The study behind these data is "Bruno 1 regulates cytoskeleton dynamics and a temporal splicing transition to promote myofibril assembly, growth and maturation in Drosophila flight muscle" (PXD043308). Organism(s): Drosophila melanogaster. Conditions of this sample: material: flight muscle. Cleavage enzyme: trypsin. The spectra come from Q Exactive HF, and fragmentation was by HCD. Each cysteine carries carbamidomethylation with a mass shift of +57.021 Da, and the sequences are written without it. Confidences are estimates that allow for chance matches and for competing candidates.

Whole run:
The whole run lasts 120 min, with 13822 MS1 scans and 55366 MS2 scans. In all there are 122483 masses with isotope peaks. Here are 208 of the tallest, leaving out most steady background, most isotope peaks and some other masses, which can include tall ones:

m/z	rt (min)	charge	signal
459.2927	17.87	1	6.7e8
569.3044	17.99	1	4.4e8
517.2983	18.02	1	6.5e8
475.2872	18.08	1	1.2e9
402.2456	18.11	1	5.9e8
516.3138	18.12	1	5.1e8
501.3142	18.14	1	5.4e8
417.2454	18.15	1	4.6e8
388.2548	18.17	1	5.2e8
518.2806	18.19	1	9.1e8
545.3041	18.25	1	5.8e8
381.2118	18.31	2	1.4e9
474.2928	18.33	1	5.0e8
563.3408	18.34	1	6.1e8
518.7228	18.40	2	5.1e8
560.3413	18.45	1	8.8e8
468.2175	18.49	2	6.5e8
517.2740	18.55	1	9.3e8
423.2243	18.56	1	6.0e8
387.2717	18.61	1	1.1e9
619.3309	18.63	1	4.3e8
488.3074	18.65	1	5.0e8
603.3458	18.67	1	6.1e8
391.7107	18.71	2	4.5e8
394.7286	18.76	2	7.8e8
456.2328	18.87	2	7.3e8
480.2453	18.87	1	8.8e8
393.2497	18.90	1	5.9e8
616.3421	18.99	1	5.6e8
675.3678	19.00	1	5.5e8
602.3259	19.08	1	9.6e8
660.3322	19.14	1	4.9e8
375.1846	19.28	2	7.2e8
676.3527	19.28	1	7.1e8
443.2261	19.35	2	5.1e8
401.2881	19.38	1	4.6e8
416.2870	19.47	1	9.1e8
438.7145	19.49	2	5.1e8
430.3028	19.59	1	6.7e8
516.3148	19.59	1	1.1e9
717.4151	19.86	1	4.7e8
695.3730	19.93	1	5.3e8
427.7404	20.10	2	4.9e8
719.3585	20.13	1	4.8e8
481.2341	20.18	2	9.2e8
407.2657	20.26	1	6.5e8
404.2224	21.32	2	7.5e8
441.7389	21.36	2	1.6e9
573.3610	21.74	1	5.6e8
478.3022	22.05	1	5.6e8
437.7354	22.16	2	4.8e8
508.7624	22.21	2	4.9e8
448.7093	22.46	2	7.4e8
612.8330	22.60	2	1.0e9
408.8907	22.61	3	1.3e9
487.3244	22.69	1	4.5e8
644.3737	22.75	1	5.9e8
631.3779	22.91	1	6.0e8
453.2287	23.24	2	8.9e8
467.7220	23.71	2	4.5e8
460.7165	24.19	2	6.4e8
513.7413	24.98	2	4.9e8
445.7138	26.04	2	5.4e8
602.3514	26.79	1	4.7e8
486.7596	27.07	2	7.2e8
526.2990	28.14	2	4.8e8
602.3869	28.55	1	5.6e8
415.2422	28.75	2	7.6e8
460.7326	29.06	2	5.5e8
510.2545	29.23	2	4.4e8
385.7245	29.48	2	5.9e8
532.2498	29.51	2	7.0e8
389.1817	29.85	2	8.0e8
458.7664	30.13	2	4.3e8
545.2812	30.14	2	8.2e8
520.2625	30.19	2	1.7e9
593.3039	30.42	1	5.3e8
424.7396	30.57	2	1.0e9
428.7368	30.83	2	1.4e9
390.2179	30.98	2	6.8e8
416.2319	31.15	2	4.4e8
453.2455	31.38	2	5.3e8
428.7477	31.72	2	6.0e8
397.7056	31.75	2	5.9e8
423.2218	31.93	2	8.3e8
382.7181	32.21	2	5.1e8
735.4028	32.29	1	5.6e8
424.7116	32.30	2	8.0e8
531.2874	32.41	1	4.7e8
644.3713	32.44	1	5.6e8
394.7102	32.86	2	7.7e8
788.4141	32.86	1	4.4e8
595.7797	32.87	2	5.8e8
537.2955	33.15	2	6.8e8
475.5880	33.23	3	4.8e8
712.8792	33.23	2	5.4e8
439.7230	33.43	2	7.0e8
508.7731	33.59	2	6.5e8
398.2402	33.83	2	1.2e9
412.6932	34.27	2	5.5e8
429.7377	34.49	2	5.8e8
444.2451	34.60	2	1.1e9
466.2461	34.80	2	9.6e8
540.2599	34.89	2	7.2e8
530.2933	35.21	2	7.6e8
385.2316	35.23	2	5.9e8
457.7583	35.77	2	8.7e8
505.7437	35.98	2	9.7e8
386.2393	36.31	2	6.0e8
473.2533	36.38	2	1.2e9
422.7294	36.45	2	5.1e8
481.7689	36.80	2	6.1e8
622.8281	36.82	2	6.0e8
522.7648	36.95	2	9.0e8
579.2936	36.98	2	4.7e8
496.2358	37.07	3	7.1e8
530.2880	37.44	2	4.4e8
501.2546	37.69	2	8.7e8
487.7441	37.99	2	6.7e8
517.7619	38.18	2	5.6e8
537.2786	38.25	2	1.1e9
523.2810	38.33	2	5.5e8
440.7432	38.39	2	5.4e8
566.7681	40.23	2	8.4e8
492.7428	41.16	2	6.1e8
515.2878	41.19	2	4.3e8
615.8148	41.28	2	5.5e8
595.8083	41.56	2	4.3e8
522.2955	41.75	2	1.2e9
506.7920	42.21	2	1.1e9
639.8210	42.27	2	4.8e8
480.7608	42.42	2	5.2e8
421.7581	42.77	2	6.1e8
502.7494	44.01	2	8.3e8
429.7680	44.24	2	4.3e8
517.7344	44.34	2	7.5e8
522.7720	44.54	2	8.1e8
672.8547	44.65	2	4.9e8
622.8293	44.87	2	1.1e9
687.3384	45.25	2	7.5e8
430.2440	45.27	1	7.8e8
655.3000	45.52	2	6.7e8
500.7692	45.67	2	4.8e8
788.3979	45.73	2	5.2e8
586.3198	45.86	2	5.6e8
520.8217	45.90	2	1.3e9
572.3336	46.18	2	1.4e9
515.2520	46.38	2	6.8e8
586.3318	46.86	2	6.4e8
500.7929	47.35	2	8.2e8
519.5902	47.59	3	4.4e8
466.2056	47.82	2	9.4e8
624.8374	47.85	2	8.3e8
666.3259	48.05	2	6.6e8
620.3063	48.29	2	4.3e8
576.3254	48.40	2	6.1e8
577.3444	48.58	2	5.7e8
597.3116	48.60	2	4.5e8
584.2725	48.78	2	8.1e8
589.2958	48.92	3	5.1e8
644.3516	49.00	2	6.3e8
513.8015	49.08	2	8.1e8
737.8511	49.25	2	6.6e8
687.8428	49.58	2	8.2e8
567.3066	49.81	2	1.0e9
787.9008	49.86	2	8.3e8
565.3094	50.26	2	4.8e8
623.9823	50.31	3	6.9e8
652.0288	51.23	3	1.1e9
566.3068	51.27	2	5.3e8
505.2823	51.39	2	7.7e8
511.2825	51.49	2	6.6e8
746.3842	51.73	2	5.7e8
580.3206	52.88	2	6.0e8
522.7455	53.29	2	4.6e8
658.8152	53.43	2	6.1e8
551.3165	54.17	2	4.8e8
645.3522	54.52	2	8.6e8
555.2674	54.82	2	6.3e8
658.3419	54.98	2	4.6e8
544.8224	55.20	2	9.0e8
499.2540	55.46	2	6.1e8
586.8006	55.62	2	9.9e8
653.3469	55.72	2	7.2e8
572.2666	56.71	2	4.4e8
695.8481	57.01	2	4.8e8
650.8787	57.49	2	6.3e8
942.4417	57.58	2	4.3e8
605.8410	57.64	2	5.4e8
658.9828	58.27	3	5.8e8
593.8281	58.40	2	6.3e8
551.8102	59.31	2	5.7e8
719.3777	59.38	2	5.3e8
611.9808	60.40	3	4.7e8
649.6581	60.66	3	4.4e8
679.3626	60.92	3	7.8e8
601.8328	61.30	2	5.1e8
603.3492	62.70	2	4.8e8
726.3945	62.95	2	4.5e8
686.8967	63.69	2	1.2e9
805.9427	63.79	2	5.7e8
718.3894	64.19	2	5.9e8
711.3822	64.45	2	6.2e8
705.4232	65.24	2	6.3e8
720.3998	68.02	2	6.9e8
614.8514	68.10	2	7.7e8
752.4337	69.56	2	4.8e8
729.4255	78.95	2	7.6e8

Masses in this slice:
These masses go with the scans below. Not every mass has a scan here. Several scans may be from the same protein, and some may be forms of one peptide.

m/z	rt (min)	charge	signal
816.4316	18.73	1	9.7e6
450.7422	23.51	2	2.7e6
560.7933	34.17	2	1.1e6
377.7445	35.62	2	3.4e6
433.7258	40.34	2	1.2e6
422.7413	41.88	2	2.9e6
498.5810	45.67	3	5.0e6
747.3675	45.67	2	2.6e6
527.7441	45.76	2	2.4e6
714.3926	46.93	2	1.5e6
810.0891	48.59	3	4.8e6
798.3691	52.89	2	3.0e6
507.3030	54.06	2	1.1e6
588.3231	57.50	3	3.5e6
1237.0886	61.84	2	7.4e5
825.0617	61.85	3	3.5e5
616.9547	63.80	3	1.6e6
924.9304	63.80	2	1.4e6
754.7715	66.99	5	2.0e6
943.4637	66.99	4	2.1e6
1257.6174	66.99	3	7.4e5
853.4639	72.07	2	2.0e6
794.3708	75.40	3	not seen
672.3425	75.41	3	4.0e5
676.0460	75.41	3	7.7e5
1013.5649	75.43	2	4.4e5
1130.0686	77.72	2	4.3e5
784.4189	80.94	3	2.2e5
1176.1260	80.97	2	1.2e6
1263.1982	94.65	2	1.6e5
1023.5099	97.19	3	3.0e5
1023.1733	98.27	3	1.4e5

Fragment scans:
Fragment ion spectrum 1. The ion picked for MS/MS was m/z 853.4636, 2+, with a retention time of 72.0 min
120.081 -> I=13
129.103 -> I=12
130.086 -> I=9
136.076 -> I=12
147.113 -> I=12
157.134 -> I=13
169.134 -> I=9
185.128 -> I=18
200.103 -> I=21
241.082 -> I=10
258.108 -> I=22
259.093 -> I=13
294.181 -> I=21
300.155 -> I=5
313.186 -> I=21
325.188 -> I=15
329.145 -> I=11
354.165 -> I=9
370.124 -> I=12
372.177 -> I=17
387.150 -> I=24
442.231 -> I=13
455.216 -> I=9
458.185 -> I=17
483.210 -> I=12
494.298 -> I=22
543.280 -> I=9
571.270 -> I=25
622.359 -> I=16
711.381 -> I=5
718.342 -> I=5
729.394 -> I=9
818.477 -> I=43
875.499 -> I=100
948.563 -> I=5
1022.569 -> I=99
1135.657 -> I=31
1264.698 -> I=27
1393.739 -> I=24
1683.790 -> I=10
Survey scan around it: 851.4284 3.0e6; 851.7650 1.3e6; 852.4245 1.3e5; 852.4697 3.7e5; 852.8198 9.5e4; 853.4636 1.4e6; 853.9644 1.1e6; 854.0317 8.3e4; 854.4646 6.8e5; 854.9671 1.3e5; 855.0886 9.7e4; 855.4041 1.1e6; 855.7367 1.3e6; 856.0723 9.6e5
Assigned peaks: y1 +K 147.11 | y2 +F 294.18 | y4 +SI 494.30 | y5 +Q 622.36 | y7 +PV 818.48 | y8 +G 875.50 | y9 +F 1022.57 | y10 +I 1135.66 | y11 +E 1264.70 | y12 +E 1393.74 | b2 +IA 185.13 | b3 +Q 313.19 | b4 +E 442.23 | b5 +E 571.27 | y1-18 129.10 | y1-17 130.09 | a2 157.13 | a5 543.28 | internal AQ 200.10 | internal EE-18 241.08 | internal QE 258.11 | internal EE 259.09 | internal PVQ 325.19 | internal AQE 329.15 | internal EEI-18 354.17 | internal EEI 372.18 | internal QEE 387.15 | imm. F 120.08
Putative peptide: IAQEEIFGPVQSIFK
Estimated probability: 99%
Other candidates: nothing close
Source protein: Uncharacterized protein, isoform B (CT19744, A0A0B4K6I6)

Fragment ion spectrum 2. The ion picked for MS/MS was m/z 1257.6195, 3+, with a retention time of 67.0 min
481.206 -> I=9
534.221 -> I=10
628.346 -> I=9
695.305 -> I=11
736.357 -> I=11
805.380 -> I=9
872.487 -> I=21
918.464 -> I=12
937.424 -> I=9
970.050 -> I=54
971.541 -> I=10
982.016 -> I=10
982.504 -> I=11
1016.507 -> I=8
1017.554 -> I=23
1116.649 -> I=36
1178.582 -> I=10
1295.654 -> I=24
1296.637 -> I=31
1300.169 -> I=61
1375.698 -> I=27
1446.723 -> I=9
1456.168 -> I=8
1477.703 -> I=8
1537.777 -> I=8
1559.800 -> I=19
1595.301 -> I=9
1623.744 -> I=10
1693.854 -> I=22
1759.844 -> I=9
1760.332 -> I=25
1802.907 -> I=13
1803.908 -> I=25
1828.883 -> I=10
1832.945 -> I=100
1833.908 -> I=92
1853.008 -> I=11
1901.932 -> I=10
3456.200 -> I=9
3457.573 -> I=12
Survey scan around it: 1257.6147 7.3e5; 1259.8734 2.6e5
Assigned peaks: y12 1375.70 | y13 +A 1446.72 | y14 +L 1559.80 | y17 +GAD 1802.91 | y29(2+) 1537.78 | y30(2+) +D 1595.30 | y33(2+) +DDV 1759.84 | b4 481.21 | b6 +VD 695.31 | b8 +LE 937.42 | b10 +QI 1178.58 | y33(2+) 13C 1760.33 | y17 13C 1803.91
Putative peptide: LHDDVDLEQIAAESHGHVGADLASLCSEAALQQIR as its M+2 isotope
Estimated probability: 90%
Other candidates: nothing close
Source protein: Transitional endoplasmic reticulum ATPase TER94 (TER94, Q7KN62)

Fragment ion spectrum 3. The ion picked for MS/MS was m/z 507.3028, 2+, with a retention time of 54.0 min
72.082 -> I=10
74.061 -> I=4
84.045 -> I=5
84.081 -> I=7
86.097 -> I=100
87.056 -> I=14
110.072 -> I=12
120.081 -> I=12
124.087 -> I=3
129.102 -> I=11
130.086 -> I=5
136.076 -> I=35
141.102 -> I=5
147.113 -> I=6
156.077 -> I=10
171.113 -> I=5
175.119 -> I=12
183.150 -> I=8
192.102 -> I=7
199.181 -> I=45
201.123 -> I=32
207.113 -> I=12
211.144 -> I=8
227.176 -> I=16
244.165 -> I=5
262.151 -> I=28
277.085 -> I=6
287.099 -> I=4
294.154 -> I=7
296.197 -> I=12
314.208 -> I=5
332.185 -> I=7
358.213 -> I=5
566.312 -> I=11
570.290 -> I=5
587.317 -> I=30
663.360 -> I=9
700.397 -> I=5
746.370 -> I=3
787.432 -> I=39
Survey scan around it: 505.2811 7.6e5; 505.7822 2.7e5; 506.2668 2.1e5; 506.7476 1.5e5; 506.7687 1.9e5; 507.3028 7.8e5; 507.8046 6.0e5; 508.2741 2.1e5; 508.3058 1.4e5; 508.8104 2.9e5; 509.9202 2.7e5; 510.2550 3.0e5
Assigned peaks: y1 +R 175.12 | y2 +S 262.15 | y5 +PLD 587.32 | y6 +L 700.40 | y7 +S 787.43 | b2 +LI 227.18 | b3 +S 314.21 | y5-17 570.29 | b3-18 296.20 | a2 199.18 | internal LP-28 183.15 | internal IS 201.12 | internal LP 211.14 | imm. L/I 86.10
Putative peptide: LISLPLDSR
Estimated probability: 99%
Other candidates: nothing close
Source protein: Iron-sulfur cluster transfer protein Nubpl (Nubpl, Q9V9M8)

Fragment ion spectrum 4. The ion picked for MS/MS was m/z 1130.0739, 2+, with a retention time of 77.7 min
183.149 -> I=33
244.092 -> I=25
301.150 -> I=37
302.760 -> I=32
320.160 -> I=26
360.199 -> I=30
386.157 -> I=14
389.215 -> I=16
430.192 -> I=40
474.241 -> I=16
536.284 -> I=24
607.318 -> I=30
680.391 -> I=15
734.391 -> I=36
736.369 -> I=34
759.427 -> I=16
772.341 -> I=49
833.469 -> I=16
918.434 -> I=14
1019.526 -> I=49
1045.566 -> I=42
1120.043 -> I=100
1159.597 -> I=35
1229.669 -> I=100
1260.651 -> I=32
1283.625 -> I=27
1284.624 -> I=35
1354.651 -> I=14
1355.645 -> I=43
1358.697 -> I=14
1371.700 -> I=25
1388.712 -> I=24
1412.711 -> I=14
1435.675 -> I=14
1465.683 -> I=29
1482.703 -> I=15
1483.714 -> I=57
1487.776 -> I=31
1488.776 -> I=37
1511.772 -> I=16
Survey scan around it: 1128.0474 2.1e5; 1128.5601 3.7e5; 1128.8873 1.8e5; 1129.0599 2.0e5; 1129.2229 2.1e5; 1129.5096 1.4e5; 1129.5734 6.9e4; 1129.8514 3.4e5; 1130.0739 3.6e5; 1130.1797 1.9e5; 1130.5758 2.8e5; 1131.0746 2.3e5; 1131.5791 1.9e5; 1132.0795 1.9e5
Assigned peaks: none
Putative peptide: no reliable match

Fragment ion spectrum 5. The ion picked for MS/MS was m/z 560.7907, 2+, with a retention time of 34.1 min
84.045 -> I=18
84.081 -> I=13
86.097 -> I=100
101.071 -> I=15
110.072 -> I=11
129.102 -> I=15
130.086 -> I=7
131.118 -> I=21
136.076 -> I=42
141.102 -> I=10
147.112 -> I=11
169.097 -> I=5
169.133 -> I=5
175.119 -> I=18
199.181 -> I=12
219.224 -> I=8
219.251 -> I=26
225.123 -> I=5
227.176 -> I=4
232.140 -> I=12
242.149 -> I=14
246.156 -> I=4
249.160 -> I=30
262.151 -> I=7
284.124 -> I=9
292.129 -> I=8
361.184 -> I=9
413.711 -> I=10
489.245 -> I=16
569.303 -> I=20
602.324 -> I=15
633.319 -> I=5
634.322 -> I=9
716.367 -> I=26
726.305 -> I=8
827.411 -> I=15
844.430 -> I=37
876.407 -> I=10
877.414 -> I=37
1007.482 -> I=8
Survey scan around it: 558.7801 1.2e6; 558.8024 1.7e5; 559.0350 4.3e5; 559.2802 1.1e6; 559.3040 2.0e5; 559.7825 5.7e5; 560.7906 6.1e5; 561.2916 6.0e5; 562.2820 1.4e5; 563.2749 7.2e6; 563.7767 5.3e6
Assigned peaks: y1 +R 175.12 | y2 +G 232.14 | y3 +E 361.18 | y4 +Q 489.25 | y5 +I 602.32 | y6 +N 716.37 | y7 +Q 844.43 | y8 +Y 1007.48 | y7-17 827.41 | y7-18(2+) 413.71 | a2 249.16 | internal IQ 242.15 | internal YQ 292.13 | imm. E-18 84.05 | imm. L/I 86.10 | imm. Q 101.07 | imm. Y 136.08
Putative peptide: IYQNIQEGR
Estimated probability: 99%
Other candidates: nothing close
Source protein: Ras-related protein Rab-14 (Rab14, Q86BK8)

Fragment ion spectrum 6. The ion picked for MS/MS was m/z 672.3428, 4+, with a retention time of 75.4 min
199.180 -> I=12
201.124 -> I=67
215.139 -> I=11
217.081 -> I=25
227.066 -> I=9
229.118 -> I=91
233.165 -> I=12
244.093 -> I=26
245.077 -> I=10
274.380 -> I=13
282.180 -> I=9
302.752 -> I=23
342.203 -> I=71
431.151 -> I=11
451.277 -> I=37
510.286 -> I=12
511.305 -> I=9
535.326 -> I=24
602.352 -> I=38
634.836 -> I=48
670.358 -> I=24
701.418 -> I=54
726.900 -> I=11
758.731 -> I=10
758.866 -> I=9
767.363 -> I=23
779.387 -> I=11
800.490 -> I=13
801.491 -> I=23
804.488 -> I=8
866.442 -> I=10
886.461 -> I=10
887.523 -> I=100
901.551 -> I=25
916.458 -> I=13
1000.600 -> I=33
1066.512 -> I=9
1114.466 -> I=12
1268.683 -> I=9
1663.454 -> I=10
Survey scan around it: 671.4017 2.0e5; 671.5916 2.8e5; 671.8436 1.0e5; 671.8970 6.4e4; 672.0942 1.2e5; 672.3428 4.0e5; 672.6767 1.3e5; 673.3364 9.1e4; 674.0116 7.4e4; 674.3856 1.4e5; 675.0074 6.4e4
Assigned peaks: y5 511.31 | y7 +HM 779.39 | y8 +H 916.46 | y12 1268.68 | y12(2+) 634.84 | y13(2+) +A 670.36 | y14(2+) +L 726.90 | b2 +DE 245.08 | b3 +W 431.15 | b2-18 227.07 | a2 217.08
Putative peptide: DEWLEWSATLLAPALAHHMAVGHK as its M+3 isotope
Estimated probability: 90%
Other candidates: nothing close
Source protein: Methionine--tRNA ligase, cytoplasmic (MetRS, A1ZBE9)

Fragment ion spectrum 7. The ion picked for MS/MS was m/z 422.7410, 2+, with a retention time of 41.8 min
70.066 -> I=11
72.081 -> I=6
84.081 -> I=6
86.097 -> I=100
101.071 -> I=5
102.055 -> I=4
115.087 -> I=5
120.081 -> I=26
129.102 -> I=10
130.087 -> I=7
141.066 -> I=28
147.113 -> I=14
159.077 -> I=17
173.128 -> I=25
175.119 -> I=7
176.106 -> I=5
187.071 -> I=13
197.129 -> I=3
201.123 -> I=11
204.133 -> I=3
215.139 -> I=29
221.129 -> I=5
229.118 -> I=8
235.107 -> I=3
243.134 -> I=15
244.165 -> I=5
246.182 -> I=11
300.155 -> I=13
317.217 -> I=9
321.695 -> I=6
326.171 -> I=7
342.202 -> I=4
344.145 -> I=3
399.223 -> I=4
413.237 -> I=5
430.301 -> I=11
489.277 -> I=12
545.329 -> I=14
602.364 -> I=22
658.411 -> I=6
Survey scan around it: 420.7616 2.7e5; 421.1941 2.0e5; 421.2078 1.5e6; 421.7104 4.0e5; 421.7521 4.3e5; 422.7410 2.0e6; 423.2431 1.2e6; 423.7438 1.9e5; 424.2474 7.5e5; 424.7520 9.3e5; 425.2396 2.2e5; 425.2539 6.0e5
Assigned peaks: y1 +K 147.11 | y2 +V 246.18 | y3 +A 317.22 | y4 +L 430.30 | y5 +D 545.33 | y6 +I 658.41 | b2 +AD 187.07 | b3 +I 300.16 | y1-18 129.10 | y1-17 130.09 | a2 159.08 | internal DI-28 201.12 | internal DI 229.12 | internal IDL 342.20 | internal DID 344.15 | internal DLAV 399.22 | internal IDLA 413.24 | imm. V 72.08 | imm. K-17 84.08 | imm. L/I 86.10
Putative peptide: ADIDLAVK
Estimated probability: 99%
Other candidates: nothing close
Source protein: Uncharacterized protein, isoform B (CT19744, A0A0B4K6I6)

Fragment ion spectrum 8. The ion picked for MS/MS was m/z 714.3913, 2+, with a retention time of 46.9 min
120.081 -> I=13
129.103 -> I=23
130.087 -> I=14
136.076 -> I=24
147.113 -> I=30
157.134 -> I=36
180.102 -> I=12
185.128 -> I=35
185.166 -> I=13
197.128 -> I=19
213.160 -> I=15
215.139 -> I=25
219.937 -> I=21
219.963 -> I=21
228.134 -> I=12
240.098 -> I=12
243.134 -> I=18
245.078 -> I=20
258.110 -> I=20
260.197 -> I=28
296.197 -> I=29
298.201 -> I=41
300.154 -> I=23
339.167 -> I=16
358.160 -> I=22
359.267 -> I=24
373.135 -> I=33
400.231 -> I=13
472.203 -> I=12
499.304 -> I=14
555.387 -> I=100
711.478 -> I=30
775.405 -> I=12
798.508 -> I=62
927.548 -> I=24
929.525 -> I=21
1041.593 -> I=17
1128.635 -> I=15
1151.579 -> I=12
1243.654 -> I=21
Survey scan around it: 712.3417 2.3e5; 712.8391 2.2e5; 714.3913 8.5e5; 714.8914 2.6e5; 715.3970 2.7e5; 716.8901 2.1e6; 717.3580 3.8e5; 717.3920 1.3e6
Assigned peaks: y1 +K 147.11 | y2 +I 260.20 | y3 +V 359.27 | y5 +PV 555.39 | y7 +GV 711.48 | y8 +S 798.51 | y9 +E 927.55 | y10 +N 1041.59 | y11 +S 1128.64 | y12 +D 1243.65 | b2 +IA 185.13 | b3 +D 300.15 | y1-18 129.10 | y1-17 130.09 | a2 157.13 | internal VI-28 185.17 | internal VP 197.13 | internal VI 213.16 | internal VPV 296.20
Putative peptide: IADSNESGVPVVIK
Estimated probability: 99%
Other candidates: nothing close
Source protein: Iron-sulfur cluster transfer protein Nubpl (Nubpl, Q9V9M8)

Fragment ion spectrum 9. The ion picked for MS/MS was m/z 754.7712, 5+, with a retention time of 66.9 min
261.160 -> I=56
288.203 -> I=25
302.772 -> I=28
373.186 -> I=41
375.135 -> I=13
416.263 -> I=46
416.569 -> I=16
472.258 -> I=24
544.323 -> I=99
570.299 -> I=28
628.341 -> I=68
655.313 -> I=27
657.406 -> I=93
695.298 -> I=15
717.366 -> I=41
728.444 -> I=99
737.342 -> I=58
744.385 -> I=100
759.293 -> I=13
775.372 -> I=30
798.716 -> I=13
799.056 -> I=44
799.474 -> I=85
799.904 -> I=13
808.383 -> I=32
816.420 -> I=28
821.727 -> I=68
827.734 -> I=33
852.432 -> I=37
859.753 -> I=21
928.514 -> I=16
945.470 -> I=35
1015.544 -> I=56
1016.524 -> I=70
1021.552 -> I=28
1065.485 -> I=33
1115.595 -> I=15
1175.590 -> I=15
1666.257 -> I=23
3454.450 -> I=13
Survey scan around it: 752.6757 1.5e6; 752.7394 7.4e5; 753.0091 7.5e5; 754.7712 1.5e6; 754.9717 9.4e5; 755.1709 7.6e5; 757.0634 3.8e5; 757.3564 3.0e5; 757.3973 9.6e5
Assigned peaks: y2 +IR 288.20 | y3 +Q 416.26 | y4 +Q 544.32 | y5 +L 657.41 | y6 +A 728.44 | y7 +A 799.47 | y8 +E 928.51 | y9 +S 1015.54 | y10 +C 1175.59 | b6 695.30 | b7 +L 808.38 | b9 +EQ 1065.49 | b21(3+) 737.34 | b23(3+) +LA 798.72 | b24(3+) +S 827.73 | b23(3+) 13C 799.06
Putative peptide: LHDDVDLEQIAAESHGHVGADLASLCSEAALQQIR as its M+1 isotope
Estimated probability: 90%
Other candidates: nothing close
Source protein: Transitional endoplasmic reticulum ATPase TER94 (TER94, Q7KN62)

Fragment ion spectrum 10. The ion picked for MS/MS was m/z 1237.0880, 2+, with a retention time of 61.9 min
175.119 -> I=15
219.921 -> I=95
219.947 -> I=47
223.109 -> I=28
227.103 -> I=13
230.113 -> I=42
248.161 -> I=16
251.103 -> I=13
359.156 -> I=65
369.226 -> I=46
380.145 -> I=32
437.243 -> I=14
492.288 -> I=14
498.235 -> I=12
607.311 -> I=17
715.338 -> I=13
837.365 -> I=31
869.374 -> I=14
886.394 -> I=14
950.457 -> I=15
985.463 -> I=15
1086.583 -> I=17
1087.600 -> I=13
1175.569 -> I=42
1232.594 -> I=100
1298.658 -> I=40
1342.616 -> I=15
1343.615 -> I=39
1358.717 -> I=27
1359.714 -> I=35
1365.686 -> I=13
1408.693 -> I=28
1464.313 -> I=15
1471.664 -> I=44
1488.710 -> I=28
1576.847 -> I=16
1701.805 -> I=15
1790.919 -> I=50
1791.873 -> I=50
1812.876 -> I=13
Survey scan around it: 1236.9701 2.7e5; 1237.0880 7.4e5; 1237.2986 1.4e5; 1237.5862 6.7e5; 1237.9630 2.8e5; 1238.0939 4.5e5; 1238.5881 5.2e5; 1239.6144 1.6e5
Assigned peaks: y2 +TK 248.16 | y4 +ML 492.29 | y5 +D 607.31 | y7 +DD 837.37 | y8 +I 950.46 | y10 +PQ 1175.57 | y11 +G 1232.59 | y13 +QQ 1488.71 | y15 +NV 1701.81 | b8 886.39 | b9 +V 985.46 | y12-18 1342.62 | y12-17 1343.62 | y13-17 1471.66 | y16-17 1812.88 | b5-17 498.24 | b8-17 869.37 | internal PFEQNV 715.34
Putative peptide: VGNPFEQNVQQGPQIDDDMLTK
Estimated probability: 90%
Other candidates: nothing close
Source protein: Uncharacterized protein, isoform B (CT19744, A0A0B4K6I6)

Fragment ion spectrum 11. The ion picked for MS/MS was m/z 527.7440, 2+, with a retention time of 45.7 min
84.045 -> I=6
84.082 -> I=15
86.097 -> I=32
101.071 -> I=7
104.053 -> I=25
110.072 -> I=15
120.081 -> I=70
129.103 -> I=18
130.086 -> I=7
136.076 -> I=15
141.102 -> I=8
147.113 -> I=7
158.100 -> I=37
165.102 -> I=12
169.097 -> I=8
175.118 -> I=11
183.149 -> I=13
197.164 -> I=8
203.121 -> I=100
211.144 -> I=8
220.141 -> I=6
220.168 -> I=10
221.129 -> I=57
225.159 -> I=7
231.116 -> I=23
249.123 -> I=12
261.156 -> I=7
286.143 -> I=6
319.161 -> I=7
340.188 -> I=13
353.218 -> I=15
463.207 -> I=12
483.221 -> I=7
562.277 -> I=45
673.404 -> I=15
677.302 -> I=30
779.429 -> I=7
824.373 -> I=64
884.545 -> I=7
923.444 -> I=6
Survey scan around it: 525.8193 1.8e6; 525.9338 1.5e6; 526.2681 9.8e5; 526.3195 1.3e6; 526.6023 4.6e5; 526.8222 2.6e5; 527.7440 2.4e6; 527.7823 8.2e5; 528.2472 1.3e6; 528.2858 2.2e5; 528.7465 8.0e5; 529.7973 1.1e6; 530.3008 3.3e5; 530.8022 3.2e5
Assigned peaks: y1 +R 175.12 | y3 +CQ 463.21 | y4 +V 562.28 | y5 +D 677.30 | y6 +F 824.37 | y7 +V 923.44 | b2 +MV 231.12 | a2 203.12 | imm. Q-17 84.05 | imm. Q 101.07 | imm. M 104.05 | imm. F 120.08
Putative peptide: MVFDVCQR
Estimated probability: 99%
Other candidates: nothing close
Source protein: G protein alpha o subunit (Galphao, P16378)

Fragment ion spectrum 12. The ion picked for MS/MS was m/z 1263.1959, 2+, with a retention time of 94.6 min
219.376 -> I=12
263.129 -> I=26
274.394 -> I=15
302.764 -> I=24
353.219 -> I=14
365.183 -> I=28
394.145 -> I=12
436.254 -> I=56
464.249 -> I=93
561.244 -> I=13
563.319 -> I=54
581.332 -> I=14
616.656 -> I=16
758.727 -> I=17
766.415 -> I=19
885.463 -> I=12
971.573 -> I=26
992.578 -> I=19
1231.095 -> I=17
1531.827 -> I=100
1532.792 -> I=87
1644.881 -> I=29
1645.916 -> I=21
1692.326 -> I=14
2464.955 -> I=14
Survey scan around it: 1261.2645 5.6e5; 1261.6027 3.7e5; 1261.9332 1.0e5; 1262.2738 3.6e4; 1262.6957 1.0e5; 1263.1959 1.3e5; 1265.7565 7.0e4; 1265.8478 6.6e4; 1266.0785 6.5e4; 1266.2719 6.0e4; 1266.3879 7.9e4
Assigned peaks: y8 971.57 | y12 1531.83 | y13 +I 1644.88 | b6 581.33 | b8 +GQ 766.42 | b10 +II 992.58 | b4-18 365.18 | b5-18 464.25 | b6-18 563.32 | internal PVGV 353.22 | internal PWNY 561.24
Putative peptide: EPVGVVGQIIPWNYPLLMLAWK as its M+2 isotope
Estimated probability: 60%
Other candidates: nothing close
Source protein: Uncharacterized protein, isoform B (CT19744, A0A0B4K6I6), if the peptide is right

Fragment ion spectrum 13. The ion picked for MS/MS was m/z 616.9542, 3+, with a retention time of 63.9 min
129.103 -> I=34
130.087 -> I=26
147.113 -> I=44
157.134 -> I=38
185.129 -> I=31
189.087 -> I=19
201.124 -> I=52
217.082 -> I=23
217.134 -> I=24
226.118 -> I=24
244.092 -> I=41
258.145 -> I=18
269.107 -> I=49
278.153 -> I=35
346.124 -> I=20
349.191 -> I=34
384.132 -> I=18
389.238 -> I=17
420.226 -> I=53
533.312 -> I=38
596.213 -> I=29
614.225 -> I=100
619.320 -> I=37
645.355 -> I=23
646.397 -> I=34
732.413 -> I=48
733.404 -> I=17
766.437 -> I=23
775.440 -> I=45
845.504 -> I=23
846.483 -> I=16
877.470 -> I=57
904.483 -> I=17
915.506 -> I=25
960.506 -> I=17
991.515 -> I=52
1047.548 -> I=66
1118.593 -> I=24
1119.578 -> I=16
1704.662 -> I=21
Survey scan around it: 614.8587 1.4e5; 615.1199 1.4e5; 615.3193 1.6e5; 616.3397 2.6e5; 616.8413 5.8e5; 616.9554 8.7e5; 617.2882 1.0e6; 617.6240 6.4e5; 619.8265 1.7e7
Assigned peaks: y1 +K 147.11 | y2 +M 278.15 | y3 +A 349.19 | y4 +A 420.23 | y5 +L 533.31 | y6 +L 646.40 | y7 +E 775.44 | y8 +E 904.48 | y9 +S 991.52 | b2 +MH 269.11 | b3 +D 384.13 | b5 +TE 614.23 | y1-18 129.10 | y1-17 130.09 | b5-18 596.21 | internal LA-28 157.13 | internal LA 185.13 | internal DT-28 189.09 | internal DT 217.08 | internal DTE 346.12
Putative peptide: MHDTEPFSEELLAAMK
Estimated probability: 99%
Other candidates: nothing close
Source protein: G protein alpha o subunit (Galphao, P16378)

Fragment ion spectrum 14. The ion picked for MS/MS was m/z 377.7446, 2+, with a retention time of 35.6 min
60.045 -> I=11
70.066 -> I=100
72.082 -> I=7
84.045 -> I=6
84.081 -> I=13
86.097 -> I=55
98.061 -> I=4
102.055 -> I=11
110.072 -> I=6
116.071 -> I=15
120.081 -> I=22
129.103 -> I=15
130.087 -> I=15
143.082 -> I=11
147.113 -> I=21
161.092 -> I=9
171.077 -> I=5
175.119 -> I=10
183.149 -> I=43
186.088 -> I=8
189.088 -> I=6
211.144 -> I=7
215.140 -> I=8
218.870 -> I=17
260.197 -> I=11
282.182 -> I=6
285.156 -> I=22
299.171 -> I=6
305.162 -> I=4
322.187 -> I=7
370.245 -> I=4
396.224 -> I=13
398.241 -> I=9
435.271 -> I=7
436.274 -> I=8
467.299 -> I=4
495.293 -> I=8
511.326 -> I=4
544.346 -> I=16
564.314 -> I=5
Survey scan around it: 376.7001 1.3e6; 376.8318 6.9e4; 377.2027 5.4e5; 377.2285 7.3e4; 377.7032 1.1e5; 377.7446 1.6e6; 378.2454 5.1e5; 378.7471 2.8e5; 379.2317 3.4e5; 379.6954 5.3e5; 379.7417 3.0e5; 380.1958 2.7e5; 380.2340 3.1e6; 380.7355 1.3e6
Assigned peaks: y1 +K 147.11 | y2 +I 260.20 | y5 +ANV 544.35 | b2 +PI 211.14 | b3 +A 282.18 | b4 +N 396.22 | b5 +V 495.29 | y1-18 129.10 | y1-17 130.09 | a2 183.15 | a5 467.30 | internal AN 186.09 | internal ANV 285.16 | internal IAN 299.17 | internal IANV 398.24 | imm. P 70.07 | imm. V 72.08 | imm. K-17 84.08 | imm. L/I 86.10
Putative peptide: PIANVIK
Estimated probability: 70%
Other candidates: nothing close

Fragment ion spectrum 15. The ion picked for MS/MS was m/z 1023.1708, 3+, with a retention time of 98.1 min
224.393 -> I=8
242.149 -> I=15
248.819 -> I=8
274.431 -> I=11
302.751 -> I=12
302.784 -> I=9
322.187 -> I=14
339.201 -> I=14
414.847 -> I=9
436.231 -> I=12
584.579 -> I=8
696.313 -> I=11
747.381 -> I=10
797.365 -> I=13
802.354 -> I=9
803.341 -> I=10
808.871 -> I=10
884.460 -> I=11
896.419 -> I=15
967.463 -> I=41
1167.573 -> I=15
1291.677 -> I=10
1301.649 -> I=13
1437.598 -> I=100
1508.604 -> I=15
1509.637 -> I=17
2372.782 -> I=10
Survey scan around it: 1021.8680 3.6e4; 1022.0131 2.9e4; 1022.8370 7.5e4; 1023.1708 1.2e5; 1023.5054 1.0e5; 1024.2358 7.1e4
Assigned peaks: y2 +FR 322.19 | y3 +N 436.23 | y5 +ME 696.31 | y6 +T 797.37 | y7 +V 896.42 | y8 +A 967.46 | y10 +SL 1167.57 | b11 1301.65 | b14(2+) +DAE 808.87
Putative peptide: MDLIDLEDDKIDAEVLASLAVTMENFR as its M+1 isotope
Estimated probability: 90%
Other candidates: nothing close
Source protein: Transitional endoplasmic reticulum ATPase TER94 (TER94, Q7KN62)

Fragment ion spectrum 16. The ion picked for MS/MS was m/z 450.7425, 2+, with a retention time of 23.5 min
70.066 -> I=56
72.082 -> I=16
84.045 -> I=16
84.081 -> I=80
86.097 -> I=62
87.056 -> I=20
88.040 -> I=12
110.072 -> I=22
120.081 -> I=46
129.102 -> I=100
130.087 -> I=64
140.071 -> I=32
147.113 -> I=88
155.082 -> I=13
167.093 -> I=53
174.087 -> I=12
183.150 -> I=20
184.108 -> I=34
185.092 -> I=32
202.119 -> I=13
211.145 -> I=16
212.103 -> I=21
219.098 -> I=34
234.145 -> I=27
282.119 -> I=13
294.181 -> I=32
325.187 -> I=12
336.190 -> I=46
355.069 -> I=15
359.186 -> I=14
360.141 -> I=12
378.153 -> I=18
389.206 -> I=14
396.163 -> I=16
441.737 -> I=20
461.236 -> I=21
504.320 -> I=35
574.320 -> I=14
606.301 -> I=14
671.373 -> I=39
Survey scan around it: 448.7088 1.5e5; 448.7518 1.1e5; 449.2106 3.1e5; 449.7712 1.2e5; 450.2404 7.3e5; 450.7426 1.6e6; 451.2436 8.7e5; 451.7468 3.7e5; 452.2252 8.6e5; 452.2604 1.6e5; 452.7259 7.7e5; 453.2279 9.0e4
Assigned peaks: y1 +K 147.11 | y4 +NAE 461.24 | y5 +L 574.32 | y6 +P 671.37 | y6(2+) 336.19 | y1-18 129.10 | y1-17 130.09 | b2-18 212.10 | a2 202.12 | prec-18(2+) 441.74 | internal PLN 325.19 | imm. P 70.07 | imm. E-18 84.05 | imm. K-17 84.08 | imm. L/I 86.10 | imm. N 87.06
Putative peptide: QTPLNAEK
Estimated probability: 99%
Other candidates: nothing close
Source protein: Methionine--tRNA ligase, cytoplasmic (MetRS, A1ZBE9)

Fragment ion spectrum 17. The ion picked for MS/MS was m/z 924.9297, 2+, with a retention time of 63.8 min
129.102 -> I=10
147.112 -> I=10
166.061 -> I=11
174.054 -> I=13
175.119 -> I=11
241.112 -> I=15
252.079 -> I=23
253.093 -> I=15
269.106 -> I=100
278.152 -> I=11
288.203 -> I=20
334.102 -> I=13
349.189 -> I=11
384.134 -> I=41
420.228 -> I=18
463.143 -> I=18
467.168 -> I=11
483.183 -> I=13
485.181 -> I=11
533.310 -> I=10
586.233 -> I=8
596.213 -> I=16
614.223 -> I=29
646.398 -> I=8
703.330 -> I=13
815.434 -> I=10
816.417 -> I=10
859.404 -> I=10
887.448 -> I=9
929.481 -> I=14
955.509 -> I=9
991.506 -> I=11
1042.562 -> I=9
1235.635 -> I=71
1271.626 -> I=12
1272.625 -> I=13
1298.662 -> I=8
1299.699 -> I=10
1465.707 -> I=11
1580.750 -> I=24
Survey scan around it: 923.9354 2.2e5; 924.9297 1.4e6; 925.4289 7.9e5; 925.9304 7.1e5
Same neutral mass as scan 13, in a different charge state and at about the same time. Shared peaks include scan 13's b5, y1, y2, y3, y4, y5, y6 and y9.
Assigned peaks: y1 +K 147.11 | y2 +M 278.15 | y3 +A 349.19 | y4 +A 420.23 | y5 +L 533.31 | y6 +L 646.40 | y9 +SEE 991.51 | y11 +PF 1235.64 | y13 +TE 1465.71 | y14 +D 1580.75 | y15(2+) +H 859.40 | b2 +MH 269.11 | b3 +D 384.13 | b4 +T 485.18 | b5 +E 614.22 | y1-18 129.10 | y8-17 887.45 | b4-18 467.17 | b5-18 596.21 | a2 241.11 | internal HD 253.09 | internal HDTE 483.18 | internal PFSEEL 703.33
Putative peptide: MHDTEPFSEELLAAMK
Estimated probability: 99%
Other candidates: nothing close
Source protein: G protein alpha o subunit (Galphao, P16378)

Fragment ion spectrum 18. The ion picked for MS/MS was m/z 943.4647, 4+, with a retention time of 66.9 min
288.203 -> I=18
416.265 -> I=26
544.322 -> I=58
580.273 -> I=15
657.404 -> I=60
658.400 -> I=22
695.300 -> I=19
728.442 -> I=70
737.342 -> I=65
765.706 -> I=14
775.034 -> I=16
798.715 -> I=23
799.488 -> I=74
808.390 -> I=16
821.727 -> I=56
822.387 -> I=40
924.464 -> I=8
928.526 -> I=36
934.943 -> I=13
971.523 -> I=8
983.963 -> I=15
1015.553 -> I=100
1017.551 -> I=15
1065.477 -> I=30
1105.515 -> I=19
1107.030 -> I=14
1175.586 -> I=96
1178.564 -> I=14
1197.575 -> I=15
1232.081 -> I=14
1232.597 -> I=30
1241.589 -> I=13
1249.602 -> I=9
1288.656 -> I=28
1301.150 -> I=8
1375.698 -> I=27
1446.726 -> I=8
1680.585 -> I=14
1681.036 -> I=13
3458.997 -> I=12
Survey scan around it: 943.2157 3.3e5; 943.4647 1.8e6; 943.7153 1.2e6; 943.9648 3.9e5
Assigned peaks: y2 +IR 288.20 | y3 +Q 416.27 | y4 +Q 544.32 | y5 +L 657.40 | y6 +A 728.44 | y7 +A 799.49 | y8 +E 928.53 | y9 +S 1015.55 | y10 +C 1175.59 | y11 +L 1288.66 | y12 +S 1375.70 | y13 +A 1446.73 | b5 580.27 | b6 +D 695.30 | b7 +L 808.39 | b9 +EQ 1065.48 | b10 +I 1178.56 | b11 +A 1249.60 | b18(2+) 983.96 | b21(2+) +GAD 1105.52 | b21(3+) 737.34 | b22(3+) +L 775.03 | b23(2+) +A 1197.58 | b23(3+) 798.72 | b11-17 1232.60 | b24-18(2+) 1232.08
Putative peptide: LHDDVDLEQIAAESHGHVGADLASLCSEAALQQIR as its M+2 isotope
Estimated probability: 99%
Other candidates: nothing close
Source protein: Transitional endoplasmic reticulum ATPase TER94 (TER94, Q7KN62)

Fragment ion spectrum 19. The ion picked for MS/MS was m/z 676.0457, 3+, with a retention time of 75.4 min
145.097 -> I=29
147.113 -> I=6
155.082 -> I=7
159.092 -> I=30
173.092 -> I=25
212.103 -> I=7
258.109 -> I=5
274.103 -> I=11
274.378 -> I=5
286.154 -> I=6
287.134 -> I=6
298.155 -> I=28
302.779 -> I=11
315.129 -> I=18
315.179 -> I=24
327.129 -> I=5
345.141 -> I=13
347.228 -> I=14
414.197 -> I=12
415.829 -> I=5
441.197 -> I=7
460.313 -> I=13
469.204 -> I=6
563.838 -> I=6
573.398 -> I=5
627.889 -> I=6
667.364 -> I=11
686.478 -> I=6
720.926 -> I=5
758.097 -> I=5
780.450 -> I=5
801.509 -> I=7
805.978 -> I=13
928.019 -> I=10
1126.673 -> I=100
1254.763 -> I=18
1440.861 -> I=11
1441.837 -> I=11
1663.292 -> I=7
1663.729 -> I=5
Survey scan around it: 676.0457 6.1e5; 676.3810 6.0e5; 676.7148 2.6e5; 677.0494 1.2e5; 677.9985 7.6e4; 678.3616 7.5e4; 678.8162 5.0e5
Assigned peaks: y1 +K 147.11 | y3 +SL 347.23 | y4 +L 460.31 | y5 +L 573.40 | y6 +I 686.48 | y7 +D 801.51 | y10 +PEV 1126.67 | y10(2+) 563.84 | y11 +K 1254.76 | y11(2+) 627.89 | y12 +W 1440.86 | y12(2+) 720.93 | y14(2+) +AV 805.98 | b2 +AT 173.09 | b4 +GD 345.14 | b2-18 155.08 | b3-18 212.10 | b4-18 327.13 | b6-18 469.20 | a2 145.10 | internal DAA 258.11 | internal TGD 274.10 | internal VW 286.15 | internal GDAA 315.13 | internal WK 315.18 | internal PEVD 441.20 | internal PEVDIL 667.36 | imm. W 159.09
Putative peptide: ATGDAAVWKPEVDILLSLK
Estimated probability: 99%
Other candidates: nothing close
Source protein: Methionine--tRNA ligase, cytoplasmic (MetRS, A1ZBE9)

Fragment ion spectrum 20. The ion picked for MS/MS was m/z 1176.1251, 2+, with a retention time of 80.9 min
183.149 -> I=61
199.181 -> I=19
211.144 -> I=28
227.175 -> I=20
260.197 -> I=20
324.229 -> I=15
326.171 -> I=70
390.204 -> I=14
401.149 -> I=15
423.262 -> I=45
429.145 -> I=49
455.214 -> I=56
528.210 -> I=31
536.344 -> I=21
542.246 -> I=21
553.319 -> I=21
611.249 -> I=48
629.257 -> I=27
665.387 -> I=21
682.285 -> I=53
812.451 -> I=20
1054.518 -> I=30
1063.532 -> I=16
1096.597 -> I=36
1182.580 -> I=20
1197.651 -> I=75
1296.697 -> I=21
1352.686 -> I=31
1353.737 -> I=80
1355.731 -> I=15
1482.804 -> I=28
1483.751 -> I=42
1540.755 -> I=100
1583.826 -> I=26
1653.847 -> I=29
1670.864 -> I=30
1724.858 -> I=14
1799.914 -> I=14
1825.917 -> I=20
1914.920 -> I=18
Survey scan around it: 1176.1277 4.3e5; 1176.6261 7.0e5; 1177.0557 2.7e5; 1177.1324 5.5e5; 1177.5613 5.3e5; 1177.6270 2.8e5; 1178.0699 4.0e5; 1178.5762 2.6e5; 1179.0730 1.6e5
Assigned peaks: y2 +LK 260.20 | y3 +Y 423.26 | y4 +I 536.34 | y5 +E 665.39 | y6 +F 812.45 | y9 +GNL 1096.60 | y10 +T 1197.65 | y11 +V 1296.70 | y12 +G 1353.74 | y13 +E 1482.80 | y14 +T 1583.83 | y15 +S 1670.86 | y16 +E 1799.91 | y17 +D 1914.92 | b2 +IL 227.18 | b3 +P 324.23 | y15-17 1653.85 | y19-17(2+) 1054.52 | a2 199.18 | internal LP-28 183.15 | internal LP 211.14 | internal PID 326.17 | internal LFE 390.20 | internal PIDE 455.21 | internal PIDES 542.25
Putative peptide: ILPIDESTEGVTGNLFEIYLK
Estimated probability: 99%
Other candidates: nothing close
Source protein: Transitional endoplasmic reticulum ATPase TER94 (TER94, Q7KN62)

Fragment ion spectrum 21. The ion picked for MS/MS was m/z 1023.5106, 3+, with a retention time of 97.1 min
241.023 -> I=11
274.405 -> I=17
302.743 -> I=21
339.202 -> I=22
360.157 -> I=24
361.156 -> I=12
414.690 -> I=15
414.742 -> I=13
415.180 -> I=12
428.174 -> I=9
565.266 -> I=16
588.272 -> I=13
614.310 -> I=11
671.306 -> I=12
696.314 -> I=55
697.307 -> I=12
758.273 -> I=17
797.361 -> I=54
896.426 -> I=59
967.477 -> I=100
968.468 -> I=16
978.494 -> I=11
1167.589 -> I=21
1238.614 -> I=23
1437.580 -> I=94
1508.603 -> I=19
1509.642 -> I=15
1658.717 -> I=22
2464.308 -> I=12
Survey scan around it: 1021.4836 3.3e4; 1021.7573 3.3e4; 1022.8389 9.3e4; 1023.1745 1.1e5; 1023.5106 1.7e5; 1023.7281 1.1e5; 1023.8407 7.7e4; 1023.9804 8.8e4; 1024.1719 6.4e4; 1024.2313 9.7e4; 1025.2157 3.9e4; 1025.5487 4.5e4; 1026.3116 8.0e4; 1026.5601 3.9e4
Assigned peaks: y4 565.27 | y5 +M 696.31 | y6 +T 797.36 | y7 +V 896.43 | y8 +A 967.48 | y10 +SL 1167.59 | y11 +A 1238.61 | b3 +MDL 360.16 | b5 +ID 588.27 | internal DAEV 415.18
Putative peptide: MDLIDLEDDKIDAEVLASLAVTMENFR as its M+2 isotope
Estimated probability: 90%
Other candidates: nothing close
Source protein: Transitional endoplasmic reticulum ATPase TER94 (TER94, Q7KN62)

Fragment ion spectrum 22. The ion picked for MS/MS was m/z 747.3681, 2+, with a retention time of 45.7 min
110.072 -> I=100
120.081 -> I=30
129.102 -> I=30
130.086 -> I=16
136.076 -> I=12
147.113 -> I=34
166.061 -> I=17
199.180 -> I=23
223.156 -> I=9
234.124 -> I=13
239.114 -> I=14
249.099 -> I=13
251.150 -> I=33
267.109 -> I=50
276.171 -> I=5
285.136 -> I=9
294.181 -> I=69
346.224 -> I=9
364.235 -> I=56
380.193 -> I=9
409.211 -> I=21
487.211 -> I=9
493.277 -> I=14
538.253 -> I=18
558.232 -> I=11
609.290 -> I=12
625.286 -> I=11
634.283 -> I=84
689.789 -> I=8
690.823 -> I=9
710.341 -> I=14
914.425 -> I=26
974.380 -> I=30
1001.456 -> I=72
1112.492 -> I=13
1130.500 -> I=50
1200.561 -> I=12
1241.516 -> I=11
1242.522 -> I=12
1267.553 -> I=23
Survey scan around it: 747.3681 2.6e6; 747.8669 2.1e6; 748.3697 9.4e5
Assigned peaks: y1 +K 147.11 | y2 +F 294.18 | y3 +D 409.21 | y4 +E 538.25 | y5 +A 609.29 | y6 +T 710.34 | y8 +GF 914.43 | y9 +S 1001.46 | y10 +E 1130.50 | y11 +H 1267.55 | y11(2+) 634.28 | y12(2+) +I 690.82 | b3 +IIH 364.24 | b4 +E 493.28 | b11 1200.56 | y1-18 129.10 | y1-17 130.09 | y2-18 276.17 | y10-18 1112.49 | y11-18(2+) 625.29 | b3-18 346.22 | a2 199.18 | internal IH-28 223.16 | internal HE-28 239.11 | internal HE-18 249.10 | internal IH 251.15 | internal HE 267.11 | internal IHE 380.19 | imm. H 110.07 | imm. F 120.08
Putative peptide: IIHESGFTAEDFK
Estimated probability: 99%
Other candidates: nothing close
Source protein: G protein alpha o subunit (Galphao, P16378)

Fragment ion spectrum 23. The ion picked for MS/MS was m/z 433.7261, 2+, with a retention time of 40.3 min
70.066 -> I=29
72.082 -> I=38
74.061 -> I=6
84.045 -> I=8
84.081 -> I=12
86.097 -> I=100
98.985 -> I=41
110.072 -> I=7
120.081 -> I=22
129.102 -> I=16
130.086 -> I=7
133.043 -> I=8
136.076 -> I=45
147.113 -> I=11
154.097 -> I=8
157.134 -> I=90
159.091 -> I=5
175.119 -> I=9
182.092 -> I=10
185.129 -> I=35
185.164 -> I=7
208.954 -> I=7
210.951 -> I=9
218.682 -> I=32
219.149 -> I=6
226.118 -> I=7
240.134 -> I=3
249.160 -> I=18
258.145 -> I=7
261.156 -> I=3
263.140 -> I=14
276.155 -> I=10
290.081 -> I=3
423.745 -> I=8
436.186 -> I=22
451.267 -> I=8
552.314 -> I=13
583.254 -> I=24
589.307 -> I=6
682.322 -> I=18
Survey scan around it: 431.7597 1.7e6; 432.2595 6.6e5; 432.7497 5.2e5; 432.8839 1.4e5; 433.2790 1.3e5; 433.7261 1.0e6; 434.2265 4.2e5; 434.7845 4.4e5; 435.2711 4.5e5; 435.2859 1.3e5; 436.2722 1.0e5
Assigned peaks: y1 +K 147.11 | y2 +E 276.16 | y3 +C 436.19 | y4 +F 583.25 | y5 +V 682.32 | b2 +AL 185.13 | y1-18 129.10 | y1-17 130.09 | y2-18 258.15 | a2 157.13 | internal CE 290.08 | imm. V 72.08 | imm. E-18 84.05 | imm. K-17 84.08 | imm. L/I 86.10 | imm. F 120.08 | imm. C(cam) 133.04
Putative peptide: ALVFCEK
Estimated probability: 99%
Other candidates: nothing close
Source protein: Methionine--tRNA ligase, cytoplasmic (MetRS, A1ZBE9)

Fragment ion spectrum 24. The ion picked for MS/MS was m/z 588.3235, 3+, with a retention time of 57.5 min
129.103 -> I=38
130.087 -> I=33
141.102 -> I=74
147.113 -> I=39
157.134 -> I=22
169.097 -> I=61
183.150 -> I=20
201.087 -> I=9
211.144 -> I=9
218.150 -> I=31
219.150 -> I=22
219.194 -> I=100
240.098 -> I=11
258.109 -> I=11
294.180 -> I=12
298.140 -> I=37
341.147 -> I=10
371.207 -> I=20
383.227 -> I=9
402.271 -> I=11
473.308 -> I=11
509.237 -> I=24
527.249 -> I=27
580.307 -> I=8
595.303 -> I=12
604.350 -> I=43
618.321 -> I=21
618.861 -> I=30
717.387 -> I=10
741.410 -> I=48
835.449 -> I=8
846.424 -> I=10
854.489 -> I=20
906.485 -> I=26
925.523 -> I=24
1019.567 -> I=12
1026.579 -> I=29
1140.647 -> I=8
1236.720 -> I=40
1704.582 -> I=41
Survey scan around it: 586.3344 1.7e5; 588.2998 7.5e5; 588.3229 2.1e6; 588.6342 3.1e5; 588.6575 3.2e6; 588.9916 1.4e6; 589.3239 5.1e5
Assigned peaks: y1 +K 147.11 | y2 +A 218.15 | y4 +AL 402.27 | y5 +A 473.31 | y6 +M 604.35 | y7 +H 741.41 | y7(2+) 371.21 | y8 +L 854.49 | y9 +A 925.52 | y10 +T 1026.58 | y12 +PL 1236.72 | y12(2+) 618.86 | b2 +PA 169.10 | b3 +E 298.14 | b5 +QT 527.25 | b11(2+) 580.31 | y1-18 129.10 | y1-17 130.09 | b5-18 509.24 | a2 141.10 | internal PL-28 183.15 | internal AE 201.09 | internal PL 211.14 | internal EQ-18 240.10 | internal EQ 258.11 | internal PLTA 383.23
Putative peptide: PAEQTPLTALHMAALAK
Estimated probability: 99%
Other candidates: nothing close
Source protein: Uncharacterized protein, isoform B (CT19744, A0A0B4K6I6)

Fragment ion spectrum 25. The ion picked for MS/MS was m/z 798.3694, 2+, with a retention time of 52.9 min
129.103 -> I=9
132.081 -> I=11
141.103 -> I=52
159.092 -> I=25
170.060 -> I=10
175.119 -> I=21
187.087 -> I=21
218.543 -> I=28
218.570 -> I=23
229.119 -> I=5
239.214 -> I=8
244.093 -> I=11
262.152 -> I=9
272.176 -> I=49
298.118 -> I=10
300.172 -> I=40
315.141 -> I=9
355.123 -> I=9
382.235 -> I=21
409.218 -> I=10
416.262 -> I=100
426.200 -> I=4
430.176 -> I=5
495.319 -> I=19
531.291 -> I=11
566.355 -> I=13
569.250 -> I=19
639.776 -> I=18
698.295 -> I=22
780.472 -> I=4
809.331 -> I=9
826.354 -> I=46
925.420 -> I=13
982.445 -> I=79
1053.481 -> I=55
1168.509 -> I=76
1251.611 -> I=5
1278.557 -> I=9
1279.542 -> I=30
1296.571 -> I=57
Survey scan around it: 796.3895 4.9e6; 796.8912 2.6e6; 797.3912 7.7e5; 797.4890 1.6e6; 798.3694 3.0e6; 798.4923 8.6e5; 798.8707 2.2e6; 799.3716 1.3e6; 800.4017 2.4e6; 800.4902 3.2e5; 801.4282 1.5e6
Assigned peaks: y1 +R 175.12 | y2 +S 262.15 | y3 +F 409.22 | y4 +C 569.25 | y5 +E 698.30 | y6 +Q 826.35 | y7 +V 925.42 | y8 +G 982.45 | y9 +A 1053.48 | y10 +D 1168.51 | y11 +Q 1296.57 | b2 +LW 300.17 | y6-17 809.33 | y11-18 1278.56 | y11-17 1279.54 | y11-18(2+) 639.78 | a2 272.18 | internal QD 244.09 | internal WQD 430.18 | imm. W 159.09
Putative peptide: LWQDAGVQECFSR
Estimated probability: 98%
Other candidates: nothing close
Source protein: G protein alpha o subunit (Galphao, P16378)

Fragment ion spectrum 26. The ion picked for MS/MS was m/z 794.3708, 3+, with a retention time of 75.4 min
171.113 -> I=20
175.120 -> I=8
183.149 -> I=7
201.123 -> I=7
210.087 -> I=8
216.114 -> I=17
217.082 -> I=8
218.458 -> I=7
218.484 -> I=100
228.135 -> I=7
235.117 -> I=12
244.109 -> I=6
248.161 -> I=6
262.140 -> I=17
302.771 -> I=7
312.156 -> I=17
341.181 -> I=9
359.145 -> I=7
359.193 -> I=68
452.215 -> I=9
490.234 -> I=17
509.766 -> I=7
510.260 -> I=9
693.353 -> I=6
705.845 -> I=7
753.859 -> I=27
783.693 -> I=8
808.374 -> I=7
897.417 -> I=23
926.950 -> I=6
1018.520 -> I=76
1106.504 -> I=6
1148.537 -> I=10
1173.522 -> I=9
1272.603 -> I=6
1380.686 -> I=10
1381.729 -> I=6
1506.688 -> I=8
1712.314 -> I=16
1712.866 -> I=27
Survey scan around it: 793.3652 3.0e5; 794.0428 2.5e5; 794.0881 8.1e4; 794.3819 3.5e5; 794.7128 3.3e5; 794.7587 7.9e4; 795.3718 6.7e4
Assigned peaks: y2 +DK 262.14 | y3 +P 359.19 | y4 +M 490.23 | y7 +PFY 897.42 | y9 +FE 1173.52 | y10 +V 1272.60 | y12(2+) +PH 753.86 | b2 +VA 171.11 | b3 +G 228.14 | y3-18 341.18
Putative peptide: VAGWDTPFPHVFEPFYMPDK as its M+1 isotope
Estimated probability: 90%
Other candidates: nothing close
Source protein: 2-oxoisovalerate dehydrogenase subunit beta, mitochondrial (CG17691-RE, H0RNB9)

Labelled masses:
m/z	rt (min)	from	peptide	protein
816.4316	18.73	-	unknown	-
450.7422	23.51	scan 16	QTPLNAEK	MetRS
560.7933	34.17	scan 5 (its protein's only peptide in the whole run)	IYQNIQEGR	Rab14 (rests on one peptide)
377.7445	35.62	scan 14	PIANVIK (uncertain)	-
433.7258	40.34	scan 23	ALVFCEK	MetRS
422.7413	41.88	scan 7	ADIDLAVK	Uncharacterized protein, isoform B (A0A0B4K6I6)
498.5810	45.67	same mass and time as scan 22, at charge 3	IIHESGFTAEDFK	Galphao
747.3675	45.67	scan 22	IIHESGFTAEDFK	Galphao
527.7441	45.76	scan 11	MVFDVCQR	Galphao
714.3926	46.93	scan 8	IADSNESGVPVVIK	Nubpl
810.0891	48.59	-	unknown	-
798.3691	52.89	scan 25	LWQDAGVQECFSR	Galphao
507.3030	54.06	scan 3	LISLPLDSR	Nubpl
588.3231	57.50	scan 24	PAEQTPLTALHMAALAK	Uncharacterized protein, isoform B (A0A0B4K6I6)
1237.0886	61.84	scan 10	VGNPFEQNVQQGPQIDDDMLTK	Uncharacterized protein, isoform B (A0A0B4K6I6)
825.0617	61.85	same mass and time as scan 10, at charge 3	VGNPFEQNVQQGPQIDDDMLTK	Uncharacterized protein, isoform B (A0A0B4K6I6)
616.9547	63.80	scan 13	MHDTEPFSEELLAAMK	Galphao
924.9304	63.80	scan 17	MHDTEPFSEELLAAMK	Galphao
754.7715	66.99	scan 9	LHDDVDLEQIAAESHGHVGADLASLCSEAALQQIR as its M+1 isotope	TER94
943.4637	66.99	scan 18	LHDDVDLEQIAAESHGHVGADLASLCSEAALQQIR as its M+2 isotope	TER94
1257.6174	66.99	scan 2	LHDDVDLEQIAAESHGHVGADLASLCSEAALQQIR as its M+2 isotope	TER94
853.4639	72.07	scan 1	IAQEEIFGPVQSIFK	Uncharacterized protein, isoform B (A0A0B4K6I6)
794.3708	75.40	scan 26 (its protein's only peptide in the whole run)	VAGWDTPFPHVFEPFYMPDK as its M+1 isotope	2-oxoisovalerate dehydrogenase subunit beta, mitochondrial (H0RNB9) (rests on one peptide)
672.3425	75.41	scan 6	DEWLEWSATLLAPALAHHMAVGHK as its M+3 isotope	MetRS
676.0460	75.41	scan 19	ATGDAAVWKPEVDILLSLK	MetRS
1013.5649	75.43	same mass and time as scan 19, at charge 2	ATGDAAVWKPEVDILLSLK	MetRS
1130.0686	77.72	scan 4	unknown	-
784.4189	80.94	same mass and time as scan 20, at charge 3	ILPIDESTEGVTGNLFEIYLK	TER94
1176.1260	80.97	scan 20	ILPIDESTEGVTGNLFEIYLK	TER94
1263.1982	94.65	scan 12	EPVGVVGQIIPWNYPLLMLAWK as its M+2 isotope (uncertain)	Uncharacterized protein, isoform B (A0A0B4K6I6), if the peptide is right
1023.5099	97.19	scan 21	MDLIDLEDDKIDAEVLASLAVTMENFR as its M+2 isotope	TER94
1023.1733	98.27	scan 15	MDLIDLEDDKIDAEVLASLAVTMENFR as its M+1 isotope	TER94

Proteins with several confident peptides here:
- Scans 1, 7, 10 and 24: 4 peptides of Uncharacterized protein, isoform B (CT19744, A0A0B4K6I6). These scans cover residues 71-78, 205-221, 343-364 and 407-421 of its 508 residues. Scan 12 may belong here too.
- Scans 2, 9, 15, 18, 20 and 21: 3 peptides of Transitional endoplasmic reticulum ATPase TER94 (TER94, Q7KN62). These scans cover residues 113-133, 387-421 and 424-450 of its 801 residues.
- Scans 3 and 8: 2 peptides of Iron-sulfur cluster transfer protein Nubpl (Nubpl, Q9V9M8). These scans cover residues 236-258 of its 293 residues.
- Scans 6, 16, 19 and 23: 4 peptides of Methionine--tRNA ligase, cytoplasmic (MetRS, A1ZBE9). These scans cover residues 74-97, 649-655, 767-774 and 982-1000 of its 1022 residues.
- Scans 11, 13, 17, 22 and 25: 4 peptides of G protein alpha o subunit (Galphao, P16378). These scans cover residues 55-67, 106-129 and 131-143 of its 354 residues.